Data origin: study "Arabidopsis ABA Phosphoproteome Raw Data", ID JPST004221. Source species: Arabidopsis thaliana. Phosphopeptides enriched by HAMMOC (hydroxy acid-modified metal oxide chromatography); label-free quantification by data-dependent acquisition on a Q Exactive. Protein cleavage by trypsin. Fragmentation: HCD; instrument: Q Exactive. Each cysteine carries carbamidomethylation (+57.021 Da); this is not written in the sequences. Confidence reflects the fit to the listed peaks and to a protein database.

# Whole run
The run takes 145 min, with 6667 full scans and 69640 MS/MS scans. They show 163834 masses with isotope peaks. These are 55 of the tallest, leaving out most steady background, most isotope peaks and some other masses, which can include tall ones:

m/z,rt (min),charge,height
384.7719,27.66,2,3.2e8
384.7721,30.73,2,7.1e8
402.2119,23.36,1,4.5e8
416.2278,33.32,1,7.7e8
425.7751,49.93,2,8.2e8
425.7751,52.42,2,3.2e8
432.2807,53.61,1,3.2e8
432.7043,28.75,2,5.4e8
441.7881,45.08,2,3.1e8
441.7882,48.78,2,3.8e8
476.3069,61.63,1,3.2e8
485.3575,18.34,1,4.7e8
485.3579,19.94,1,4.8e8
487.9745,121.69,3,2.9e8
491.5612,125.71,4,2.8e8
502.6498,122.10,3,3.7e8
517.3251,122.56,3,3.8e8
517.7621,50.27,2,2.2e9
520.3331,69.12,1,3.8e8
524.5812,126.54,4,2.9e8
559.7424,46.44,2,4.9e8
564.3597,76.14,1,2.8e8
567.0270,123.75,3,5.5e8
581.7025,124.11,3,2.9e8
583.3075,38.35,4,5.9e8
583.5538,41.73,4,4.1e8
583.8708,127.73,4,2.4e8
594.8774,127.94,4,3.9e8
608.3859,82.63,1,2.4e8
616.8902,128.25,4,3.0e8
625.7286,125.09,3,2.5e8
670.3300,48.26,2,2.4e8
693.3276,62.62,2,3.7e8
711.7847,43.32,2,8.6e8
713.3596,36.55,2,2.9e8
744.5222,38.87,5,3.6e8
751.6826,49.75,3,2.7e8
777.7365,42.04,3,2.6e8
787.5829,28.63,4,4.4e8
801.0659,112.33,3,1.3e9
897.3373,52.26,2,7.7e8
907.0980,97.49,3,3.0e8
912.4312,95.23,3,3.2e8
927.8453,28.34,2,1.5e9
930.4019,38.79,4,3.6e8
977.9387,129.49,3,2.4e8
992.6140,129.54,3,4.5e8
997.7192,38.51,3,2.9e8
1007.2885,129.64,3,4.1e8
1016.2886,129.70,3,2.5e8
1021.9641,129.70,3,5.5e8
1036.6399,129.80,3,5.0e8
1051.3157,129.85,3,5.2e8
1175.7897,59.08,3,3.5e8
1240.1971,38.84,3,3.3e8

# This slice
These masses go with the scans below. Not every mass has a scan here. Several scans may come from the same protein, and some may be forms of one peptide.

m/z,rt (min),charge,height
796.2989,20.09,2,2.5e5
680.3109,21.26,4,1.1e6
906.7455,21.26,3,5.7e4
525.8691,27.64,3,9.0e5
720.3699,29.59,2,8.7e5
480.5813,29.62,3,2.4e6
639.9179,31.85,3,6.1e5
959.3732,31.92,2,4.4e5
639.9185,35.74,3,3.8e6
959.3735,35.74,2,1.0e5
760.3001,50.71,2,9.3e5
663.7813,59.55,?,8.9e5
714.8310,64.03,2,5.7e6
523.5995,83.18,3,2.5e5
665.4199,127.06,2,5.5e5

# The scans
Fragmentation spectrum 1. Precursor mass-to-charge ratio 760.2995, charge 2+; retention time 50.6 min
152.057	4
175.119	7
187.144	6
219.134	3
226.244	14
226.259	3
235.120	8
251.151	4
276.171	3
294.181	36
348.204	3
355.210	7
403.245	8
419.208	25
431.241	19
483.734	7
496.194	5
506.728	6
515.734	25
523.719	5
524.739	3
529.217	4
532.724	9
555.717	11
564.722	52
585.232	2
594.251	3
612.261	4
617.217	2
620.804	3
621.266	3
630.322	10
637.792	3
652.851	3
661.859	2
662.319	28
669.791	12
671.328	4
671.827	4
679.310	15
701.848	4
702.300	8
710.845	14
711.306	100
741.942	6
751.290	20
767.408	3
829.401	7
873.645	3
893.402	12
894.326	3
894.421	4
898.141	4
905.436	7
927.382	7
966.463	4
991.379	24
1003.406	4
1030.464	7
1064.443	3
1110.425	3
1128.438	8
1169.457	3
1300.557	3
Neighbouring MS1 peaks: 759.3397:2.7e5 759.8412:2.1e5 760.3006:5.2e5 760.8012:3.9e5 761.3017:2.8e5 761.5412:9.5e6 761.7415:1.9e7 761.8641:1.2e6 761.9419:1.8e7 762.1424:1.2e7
Top hit: T(+79.97)PLHPYMT(+79.97)PM(+15.99)R
Reliability: almost certain, 99%
Lower-ranked matches: none close
Peak annotations: [(175.119, "y1"), (419.208, "y3"), (894.326, "y6"), (991.379, "y7"), (496.194, "y7²⁺"), (1128.438, "y8"), (564.722, "y8²⁺"), (621.266, "y9²⁺"), (669.791, "y10²⁺"), (529.217, "b4"), (355.210, "y3-CH4SO"), (893.402, "y7-H3PO4"), (927.382, "y7-CH4SO"), (1030.464, "y8-H3PO4"), (1064.443, "y8-CH4SO"), (1110.425, "y8-H2O"), (515.734, "y8-H3PO4²⁺"), (532.724, "y8-CH4SO²⁺"), (555.717, "y8-H2O²⁺"), (612.261, "y9-H2O²⁺"), (620.804, "y10-H3PO4²⁺"), (637.792, "y10-CH4SO²⁺"), (294.181, "b3-H3PO4"), (431.241, "b4-H3PO4"), (1003.406, "b8-H3PO4"), (711.306, "prec-H3PO4²⁺"), (751.290, "prec-H2O²⁺"), (235.120, "internal HP"), (251.151, "internal LH"), (348.204, "internal PLH")]

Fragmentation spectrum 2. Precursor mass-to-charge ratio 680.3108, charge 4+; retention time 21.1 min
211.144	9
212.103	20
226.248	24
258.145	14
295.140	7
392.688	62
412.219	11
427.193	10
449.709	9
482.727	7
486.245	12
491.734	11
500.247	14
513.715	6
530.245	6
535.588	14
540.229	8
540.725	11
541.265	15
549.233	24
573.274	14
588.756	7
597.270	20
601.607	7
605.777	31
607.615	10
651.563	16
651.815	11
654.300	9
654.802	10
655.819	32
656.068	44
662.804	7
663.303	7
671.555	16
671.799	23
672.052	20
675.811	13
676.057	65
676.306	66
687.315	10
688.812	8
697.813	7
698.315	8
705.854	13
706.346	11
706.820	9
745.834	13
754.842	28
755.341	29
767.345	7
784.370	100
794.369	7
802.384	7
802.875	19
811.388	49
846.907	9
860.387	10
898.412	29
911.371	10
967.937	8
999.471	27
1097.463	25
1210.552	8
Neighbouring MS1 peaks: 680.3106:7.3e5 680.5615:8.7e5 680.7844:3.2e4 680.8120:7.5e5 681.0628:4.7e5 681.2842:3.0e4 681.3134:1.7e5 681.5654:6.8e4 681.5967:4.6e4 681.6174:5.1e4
Top hit: KES(+79.97)QKGNSSAPISNPNTNPNSSSHR
Reliability: about even, 60%
Lower-ranked matches: KESQKGNS(+79.97)SAPISNPNTNPNSSSHR (less likely, 30%); KESQKGNSS(+79.97)APISNPNTNPNSSSHR (less likely, 5%)
Too few site-determining ions to place the modification firmly.
Peak annotations, taking the likeliest candidate: [(486.245, "y4"), (573.274, "y5"), (687.315, "y6"), (784.370, "y7"), (392.688, "y7²⁺"), (898.412, "y8"), (449.709, "y8²⁺"), (999.471, "y9"), (1210.552, "y11"), (605.777, "y11²⁺"), (662.804, "y12²⁺"), (811.388, "y15²⁺"), (541.265, "y15³⁺"), (846.907, "y16²⁺"), (258.145, "b2"), (513.715, "b9²⁺"), (1097.463, "b10"), (549.233, "b10²⁺"), (654.300, "b12²⁺"), (697.813, "b13²⁺"), (754.842, "b14²⁺"), (860.387, "b16²⁺"), (607.615, "b17³⁺"), (967.937, "b18²⁺"), (767.345, "y7-NH3"), (597.270, "y11-NH3²⁺"), (802.384, "y15-H2O²⁺"), (802.875, "y15-NH3²⁺"), (500.247, "b10-H3PO4²⁺"), (540.229, "b10-H2O²⁺"), (540.725, "b10-NH3²⁺"), (588.756, "b11-H2O²⁺"), (688.812, "b13-H2O²⁺"), (705.854, "b14-H3PO4²⁺"), (745.834, "b14-H2O²⁺"), (794.369, "b15-H2O²⁺"), (655.819, "prec-H3PO4⁴⁺"), (675.811, "prec-H2O⁴⁺"), (676.057, "prec-NH3⁴⁺"), (211.144, "internal PI"), (212.103, "internal NP"), (412.219, "internal PISN"), (427.193, "internal NPNT"), (654.802, "b12²⁺ isotope"), (656.068, "prec-H3PO4⁴⁺ isotope"), (663.303, "y12²⁺ isotope"), (676.306, "prec-NH3⁴⁺ isotope"), (698.315, "b13²⁺ isotope"), (755.341, "b14²⁺ isotope")]

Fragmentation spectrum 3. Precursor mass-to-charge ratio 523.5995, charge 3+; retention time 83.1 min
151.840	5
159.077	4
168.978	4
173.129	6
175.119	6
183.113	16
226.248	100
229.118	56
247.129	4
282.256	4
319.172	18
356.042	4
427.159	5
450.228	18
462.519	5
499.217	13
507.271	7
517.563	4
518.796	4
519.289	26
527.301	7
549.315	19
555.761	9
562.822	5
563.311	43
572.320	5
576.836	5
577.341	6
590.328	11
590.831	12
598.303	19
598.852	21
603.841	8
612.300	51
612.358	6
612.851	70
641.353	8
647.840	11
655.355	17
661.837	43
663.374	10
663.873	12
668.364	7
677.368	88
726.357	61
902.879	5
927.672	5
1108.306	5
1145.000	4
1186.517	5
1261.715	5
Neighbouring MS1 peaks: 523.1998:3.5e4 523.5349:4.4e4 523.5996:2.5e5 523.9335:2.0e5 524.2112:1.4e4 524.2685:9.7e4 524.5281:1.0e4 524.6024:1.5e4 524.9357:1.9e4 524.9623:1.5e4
Top hit: FT(+79.97)SGRRPDLLVEV
Reliability: about even, 60%
Lower-ranked matches: FTS(+79.97)GRRPDLLVEV (about even, 40%)
Too few site-determining ions to place the modification firmly.
Peak annotations, taking the likeliest candidate: [(247.129, "y2"), (577.341, "y10²⁺"), (499.217, "b8²⁺"), (555.761, "b9²⁺"), (612.300, "b10²⁺"), (661.837, "b11²⁺"), (726.357, "b12²⁺"), (229.118, "y2-H2O"), (450.228, "b8-H3PO4²⁺"), (563.311, "b10-H3PO4²⁺"), (612.851, "b11-H3PO4²⁺"), (677.368, "b12-H3PO4²⁺")]

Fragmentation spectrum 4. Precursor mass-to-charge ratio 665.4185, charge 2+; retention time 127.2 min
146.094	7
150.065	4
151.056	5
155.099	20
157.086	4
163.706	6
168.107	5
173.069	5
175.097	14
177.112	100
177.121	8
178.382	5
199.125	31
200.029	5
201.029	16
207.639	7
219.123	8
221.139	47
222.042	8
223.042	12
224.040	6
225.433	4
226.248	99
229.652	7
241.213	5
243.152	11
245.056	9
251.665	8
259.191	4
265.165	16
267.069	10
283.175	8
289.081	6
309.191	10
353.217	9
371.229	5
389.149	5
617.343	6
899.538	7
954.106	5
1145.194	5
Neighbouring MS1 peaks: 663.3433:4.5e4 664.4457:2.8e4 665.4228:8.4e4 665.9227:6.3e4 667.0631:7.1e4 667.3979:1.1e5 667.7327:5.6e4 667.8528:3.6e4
Top hit: unknown

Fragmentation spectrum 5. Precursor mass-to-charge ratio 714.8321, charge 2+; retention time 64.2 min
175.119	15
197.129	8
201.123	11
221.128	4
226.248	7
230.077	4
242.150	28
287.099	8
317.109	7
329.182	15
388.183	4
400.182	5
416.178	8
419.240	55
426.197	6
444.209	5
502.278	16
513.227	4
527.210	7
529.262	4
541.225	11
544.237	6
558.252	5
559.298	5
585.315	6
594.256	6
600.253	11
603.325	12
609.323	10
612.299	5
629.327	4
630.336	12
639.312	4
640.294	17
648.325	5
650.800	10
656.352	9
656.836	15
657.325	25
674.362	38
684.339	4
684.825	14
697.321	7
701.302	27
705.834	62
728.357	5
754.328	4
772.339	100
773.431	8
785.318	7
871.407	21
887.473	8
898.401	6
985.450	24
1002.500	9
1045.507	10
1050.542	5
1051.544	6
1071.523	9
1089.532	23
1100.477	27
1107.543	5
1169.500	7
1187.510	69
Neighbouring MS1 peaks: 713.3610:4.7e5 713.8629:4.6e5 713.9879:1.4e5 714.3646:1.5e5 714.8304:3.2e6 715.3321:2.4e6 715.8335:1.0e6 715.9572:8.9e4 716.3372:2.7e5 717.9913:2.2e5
Top hit: GAISDNVATT(+79.97)PFR
Reliability: almost certain, 99%
Lower-ranked matches: none close
Peak annotations: [(175.119, "y1"), (419.240, "y3"), (600.253, "y4"), (701.302, "y5"), (772.339, "y6"), (871.407, "y7"), (985.450, "y8"), (1100.477, "y9"), (1187.510, "y10"), (594.256, "y10²⁺"), (650.800, "y11²⁺"), (242.150, "b3"), (329.182, "b4"), (444.209, "b5"), (558.252, "b6"), (657.325, "b7"), (728.357, "b8"), (502.278, "y4-H3PO4"), (603.325, "y5-H3PO4"), (674.362, "y6-H3PO4"), (754.328, "y6-H2O"), (773.431, "y7-H3PO4"), (887.473, "y8-H3PO4"), (1002.500, "y9-H3PO4"), (1089.532, "y10-H3PO4"), (1169.500, "y10-H2O"), (426.197, "b5-H2O"), (541.225, "b6-NH3"), (639.312, "b7-H2O"), (640.294, "b7-NH3"), (629.327, "a7"), (201.123, "internal IS"), (230.077, "internal DN"), (317.109, "internal SDN"), (400.182, "internal DNVA"), (416.178, "internal SDNV")]

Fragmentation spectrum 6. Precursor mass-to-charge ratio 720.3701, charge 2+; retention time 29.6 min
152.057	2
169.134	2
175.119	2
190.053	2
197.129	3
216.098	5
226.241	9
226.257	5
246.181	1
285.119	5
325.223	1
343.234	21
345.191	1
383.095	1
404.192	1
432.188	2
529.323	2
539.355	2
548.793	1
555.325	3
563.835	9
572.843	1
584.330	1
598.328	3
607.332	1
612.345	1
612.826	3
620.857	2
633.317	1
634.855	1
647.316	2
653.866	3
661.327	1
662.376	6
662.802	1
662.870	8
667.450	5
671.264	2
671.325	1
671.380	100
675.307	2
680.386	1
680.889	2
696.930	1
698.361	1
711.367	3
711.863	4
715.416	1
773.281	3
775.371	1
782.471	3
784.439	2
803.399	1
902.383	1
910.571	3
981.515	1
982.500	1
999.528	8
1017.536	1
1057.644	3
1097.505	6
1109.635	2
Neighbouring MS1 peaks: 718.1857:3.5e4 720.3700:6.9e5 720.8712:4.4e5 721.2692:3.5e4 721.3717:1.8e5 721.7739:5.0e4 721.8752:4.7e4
Top hit: TNS(+79.97)FKDKPVPVK
Reliability: almost certain, 99%
Lower-ranked matches: none close
Peak annotations: [(246.181, "y2"), (343.234, "y3"), (539.355, "y5"), (667.450, "y6"), (782.471, "y7"), (910.571, "y8"), (1057.644, "y9"), (529.323, "y9²⁺"), (612.826, "y10²⁺"), (216.098, "b2"), (383.095, "b3"), (773.281, "b6"), (1097.505, "b9"), (647.316, "b11²⁺"), (325.223, "y3-H2O"), (563.835, "y10-H3PO4²⁺"), (620.857, "y11-H3PO4²⁺"), (661.327, "y11-NH3²⁺"), (285.119, "b3-H3PO4"), (432.188, "b4-H3PO4"), (675.307, "b6-H3PO4"), (803.399, "b7-H3PO4"), (999.528, "b9-H3PO4"), (548.793, "b10-H3PO4²⁺"), (598.328, "b11-H3PO4²⁺"), (671.380, "prec-H3PO4²⁺"), (711.367, "prec-H2O²⁺"), (711.863, "prec-NH3²⁺"), (169.134, "internal PV-CO"), (197.129, "internal PV")]

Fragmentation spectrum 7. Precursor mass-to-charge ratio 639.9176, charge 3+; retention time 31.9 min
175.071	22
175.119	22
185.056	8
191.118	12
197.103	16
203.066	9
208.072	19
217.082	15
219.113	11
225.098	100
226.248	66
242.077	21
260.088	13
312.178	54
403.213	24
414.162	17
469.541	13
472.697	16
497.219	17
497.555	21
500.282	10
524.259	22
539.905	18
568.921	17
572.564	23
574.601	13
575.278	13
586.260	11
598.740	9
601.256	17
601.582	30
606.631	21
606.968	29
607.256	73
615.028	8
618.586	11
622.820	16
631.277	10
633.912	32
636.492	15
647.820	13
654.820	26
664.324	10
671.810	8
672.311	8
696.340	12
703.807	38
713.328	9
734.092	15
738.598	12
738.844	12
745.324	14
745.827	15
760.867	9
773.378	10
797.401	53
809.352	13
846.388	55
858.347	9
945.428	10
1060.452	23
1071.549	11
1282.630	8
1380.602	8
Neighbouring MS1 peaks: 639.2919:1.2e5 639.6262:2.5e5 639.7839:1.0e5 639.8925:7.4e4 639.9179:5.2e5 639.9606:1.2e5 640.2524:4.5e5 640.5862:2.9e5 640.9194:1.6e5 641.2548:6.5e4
Top hit: DSGAT(+79.97)PIHDGM(+15.99)RT(+79.97)PMR
Reliability: almost certain, 98%
Lower-ranked matches: none close
Peak annotations: [(175.119, "y1"), (403.213, "y3"), (472.697, "y7²⁺"), (598.740, "y9²⁺"), (703.807, "y11²⁺"), (858.347, "y14²⁺"), (572.564, "y14³⁺"), (203.066, "b2"), (260.088, "b3"), (654.820, "y11-H3PO4²⁺"), (671.810, "y11-CH4SO²⁺"), (745.324, "y12-H3PO4²⁺"), (809.352, "y14-H3PO4²⁺"), (185.056, "b2-H2O"), (242.077, "b3-H2O"), (414.162, "b5-H3PO4"), (175.071, "a2"), (607.256, "prec-H3PO4³⁺"), (618.586, "prec-CH4SO³⁺"), (633.912, "prec-H2O³⁺"), (672.311, "y11-CH4SO²⁺ isotope"), (745.827, "y12-H3PO4²⁺ isotope")]

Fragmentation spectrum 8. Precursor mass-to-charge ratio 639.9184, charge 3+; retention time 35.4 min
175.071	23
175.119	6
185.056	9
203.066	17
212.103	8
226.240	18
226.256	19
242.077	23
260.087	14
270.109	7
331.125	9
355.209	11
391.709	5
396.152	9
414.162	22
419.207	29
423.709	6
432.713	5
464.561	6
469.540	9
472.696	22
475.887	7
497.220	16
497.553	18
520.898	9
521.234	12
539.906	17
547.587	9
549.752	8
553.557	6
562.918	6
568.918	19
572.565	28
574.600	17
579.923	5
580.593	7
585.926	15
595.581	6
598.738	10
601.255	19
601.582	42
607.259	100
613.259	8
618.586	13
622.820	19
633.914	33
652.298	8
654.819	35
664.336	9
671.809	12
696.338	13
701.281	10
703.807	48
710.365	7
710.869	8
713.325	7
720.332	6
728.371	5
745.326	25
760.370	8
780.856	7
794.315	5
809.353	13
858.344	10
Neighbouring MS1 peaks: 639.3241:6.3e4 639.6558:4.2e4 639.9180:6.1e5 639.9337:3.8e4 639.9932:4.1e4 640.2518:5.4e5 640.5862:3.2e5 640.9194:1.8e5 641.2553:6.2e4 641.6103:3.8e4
Same precursor as scan 7, but 4 min later. A modification may sit on another residue here, which would move the fragments between the two sites. Recurring here: that scan's b2, b3, y1, y7²⁺, y9²⁺, y11²⁺, y14²⁺ and y14³⁺.
Top hit: DSGAT(+79.97)PIHDGMRT(+79.97)PM(+15.99)R
Reliability: highly likely, 95%
Lower-ranked matches: none close
Peak annotations: [(175.119, "y1"), (419.207, "y3"), (472.696, "y7²⁺"), (598.738, "y9²⁺"), (703.807, "y11²⁺"), (794.315, "y12²⁺"), (553.557, "y13³⁺"), (858.344, "y14²⁺"), (572.565, "y14³⁺"), (203.066, "b2"), (260.087, "b3"), (331.125, "b4"), (355.209, "y3-CH4SO"), (423.709, "y7-H3PO4²⁺"), (549.752, "y9-H3PO4²⁺"), (654.819, "y11-H3PO4²⁺"), (671.809, "y11-CH4SO²⁺"), (745.326, "y12-H3PO4²⁺"), (809.353, "y14-H3PO4²⁺"), (185.056, "b2-H2O"), (242.077, "b3-H2O"), (414.162, "b5-H3PO4"), (701.281, "b13-H3PO4²⁺"), (175.071, "a2"), (607.259, "prec-H3PO4³⁺"), (618.586, "prec-CH4SO³⁺"), (633.914, "prec-H2O³⁺")]

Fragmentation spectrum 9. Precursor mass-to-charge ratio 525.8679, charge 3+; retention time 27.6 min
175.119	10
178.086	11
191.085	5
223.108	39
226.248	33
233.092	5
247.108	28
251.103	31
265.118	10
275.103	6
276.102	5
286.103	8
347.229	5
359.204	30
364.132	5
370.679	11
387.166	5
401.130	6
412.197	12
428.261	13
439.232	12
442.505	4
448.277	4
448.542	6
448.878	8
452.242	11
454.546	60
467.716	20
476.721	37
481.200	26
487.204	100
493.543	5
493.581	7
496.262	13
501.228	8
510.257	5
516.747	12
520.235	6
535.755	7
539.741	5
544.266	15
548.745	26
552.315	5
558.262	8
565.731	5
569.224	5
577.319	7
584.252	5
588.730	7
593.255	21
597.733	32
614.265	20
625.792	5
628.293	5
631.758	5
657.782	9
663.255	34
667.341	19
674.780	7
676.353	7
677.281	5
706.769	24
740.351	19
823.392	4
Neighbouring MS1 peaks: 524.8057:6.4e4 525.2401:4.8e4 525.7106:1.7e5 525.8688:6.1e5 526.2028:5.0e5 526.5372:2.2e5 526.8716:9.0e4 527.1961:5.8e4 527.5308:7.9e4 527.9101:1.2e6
Top hit: YSMGSET(+79.97)PM(+15.99)HPSR
Reliability: highly likely, 90%
Lower-ranked matches: none close
Peak annotations: [(175.119, "y1"), (359.204, "y3"), (496.262, "y4"), (740.351, "y6"), (370.679, "y6²⁺"), (569.224, "y9²⁺"), (597.733, "y10²⁺"), (663.255, "y11²⁺"), (442.505, "y11³⁺"), (706.769, "y12²⁺"), (251.103, "b2"), (676.353, "y6-CH4SO"), (823.392, "y7-H3PO4"), (412.197, "y7-H3PO4²⁺"), (476.721, "y8-H3PO4²⁺"), (520.235, "y9-H3PO4²⁺"), (548.745, "y10-H3PO4²⁺"), (565.731, "y10-CH4SO²⁺"), (588.730, "y10-H2O²⁺"), (614.265, "y11-H3PO4²⁺"), (657.782, "y12-H3PO4²⁺"), (233.092, "b2-H2O"), (364.132, "b3-H2O"), (223.108, "a2"), (276.102, "internal SMG")]

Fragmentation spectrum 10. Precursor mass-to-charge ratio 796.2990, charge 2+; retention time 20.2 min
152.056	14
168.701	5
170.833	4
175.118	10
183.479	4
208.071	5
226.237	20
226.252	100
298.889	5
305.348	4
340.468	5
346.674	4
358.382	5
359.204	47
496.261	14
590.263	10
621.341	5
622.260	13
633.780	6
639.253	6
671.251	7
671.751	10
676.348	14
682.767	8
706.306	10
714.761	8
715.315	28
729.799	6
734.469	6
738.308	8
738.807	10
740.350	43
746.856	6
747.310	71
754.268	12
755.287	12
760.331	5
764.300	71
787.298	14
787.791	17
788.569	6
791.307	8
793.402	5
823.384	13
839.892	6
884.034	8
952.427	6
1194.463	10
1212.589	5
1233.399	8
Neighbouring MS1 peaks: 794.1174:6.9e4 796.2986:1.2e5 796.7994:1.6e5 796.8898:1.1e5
Compared with scan 9, this peptide measures about 16.00 Da heavier. Recurring here: scan 9's y1, y3, y4 and y6. Moved by the same mass, divided by the ion's charge: scan 9's y11²⁺ to 671.251, y12²⁺ to 714.761.
Top hit: YSM(+15.99)GSET(+79.97)PM(+15.99)HPSR
Reliability: almost certain, 98%
Lower-ranked matches: none close
Peak annotations: [(175.118, "y1"), (359.204, "y3"), (496.261, "y4"), (740.350, "y6"), (1194.463, "y10"), (671.251, "y11²⁺"), (714.761, "y12²⁺"), (1233.399, "b10"), (676.348, "y6-CH4SO"), (823.384, "y7-H3PO4"), (952.427, "y8-H3PO4"), (622.260, "y11-H3PO4²⁺"), (639.253, "y11-CH4SO²⁺"), (682.767, "y12-CH4SO²⁺"), (754.268, "b7-H3PO4"), (747.310, "prec-H3PO4²⁺"), (764.300, "prec-CH4SO²⁺"), (787.298, "prec-H2O²⁺"), (787.791, "prec-NH3²⁺"), (671.751, "y11²⁺ isotope")]

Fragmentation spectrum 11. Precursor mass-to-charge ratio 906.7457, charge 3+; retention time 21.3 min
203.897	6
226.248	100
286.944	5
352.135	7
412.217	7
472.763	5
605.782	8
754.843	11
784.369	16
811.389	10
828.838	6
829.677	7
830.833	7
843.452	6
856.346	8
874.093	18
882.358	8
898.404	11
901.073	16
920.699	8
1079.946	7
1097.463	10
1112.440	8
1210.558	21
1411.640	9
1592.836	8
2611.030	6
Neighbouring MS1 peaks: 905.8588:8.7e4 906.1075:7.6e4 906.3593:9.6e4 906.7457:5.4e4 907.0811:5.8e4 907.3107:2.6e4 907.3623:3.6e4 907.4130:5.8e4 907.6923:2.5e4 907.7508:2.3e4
Top hit: KESQKGNS(+79.97)SAPISNPNTNPNSSSHR
Reliability: less likely, 25%
Lower-ranked matches: KES(+79.97)QKGNSSAPISNPNTNPNSSSHR (less likely, 20%); KESQKGNSS(+79.97)APISNPNTNPNSSSHR (less likely, 10%)
Too few site-determining ions to place the modification firmly.
Peak annotations, taking the likeliest candidate: [(784.369, "y7"), (1210.558, "y11"), (605.782, "y11²⁺"), (1411.640, "y13"), (811.389, "y15²⁺"), (1097.463, "b10"), (754.843, "b14²⁺"), (874.093, "prec-H3PO4³⁺"), (901.073, "prec-NH3³⁺"), (412.217, "internal PISN")]

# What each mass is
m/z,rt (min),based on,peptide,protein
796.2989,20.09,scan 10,YSM(+15.99)GSET(+79.97)PM(+15.99)HPSR,At4g08350
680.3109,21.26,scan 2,KES(+79.97)QKGNSSAPISNPNTNPNSSSHR (site uncertain),Uncharacterized protein At3g52710 (Q9LXJ3)
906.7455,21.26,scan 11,KESQKGNS(+79.97)SAPISNPNTNPNSSSHR (only a guess),"Uncharacterized protein At3g52710 (Q9LXJ3), if the peptide is right"
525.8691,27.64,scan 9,YSMGSET(+79.97)PM(+15.99)HPSR,At4g08350
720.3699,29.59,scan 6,TNS(+79.97)FKDKPVPVK,Uncharacterized protein At3g52710 (Q9LXJ3)
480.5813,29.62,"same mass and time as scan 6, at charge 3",TNS(+79.97)FKDKPVPVK,Uncharacterized protein At3g52710 (Q9LXJ3)
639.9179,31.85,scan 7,DSGAT(+79.97)PIHDGM(+15.99)RT(+79.97)PMR,At4g08350
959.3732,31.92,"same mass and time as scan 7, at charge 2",DSGAT(+79.97)PIHDGM(+15.99)RT(+79.97)PMR,At4g08350
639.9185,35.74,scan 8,DSGAT(+79.97)PIHDGMRT(+79.97)PM(+15.99)R,At4g08350
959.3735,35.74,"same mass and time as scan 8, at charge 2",DSGAT(+79.97)PIHDGMRT(+79.97)PM(+15.99)R,At4g08350
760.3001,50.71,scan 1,T(+79.97)PLHPYMT(+79.97)PM(+15.99)R,At4g08350
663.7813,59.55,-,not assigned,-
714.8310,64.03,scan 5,GAISDNVATT(+79.97)PFR,At4g08350
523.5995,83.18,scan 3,FT(+79.97)SGRRPDLLVEV (site uncertain),Uncharacterized protein At3g52710 (Q9LXJ3)
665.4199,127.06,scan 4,not assigned,-

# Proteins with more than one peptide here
- Scans 1, 5, 7, 8, 9 and 10: 4 peptides of Putative transcription elongation factor SPT5 homolog 1 (At4g08350, Q9STN3). These scans cover residues 755-767 and 772-811 of its 1041 residues.
- Scans 2, 3 and 6: 3 peptides of Uncharacterized protein At3g52710 (F3C22_110, Q9LXJ3). These scans cover residues 70-94, 177-188 and 277-289 of its 289 residues. Scan 11 may belong here too.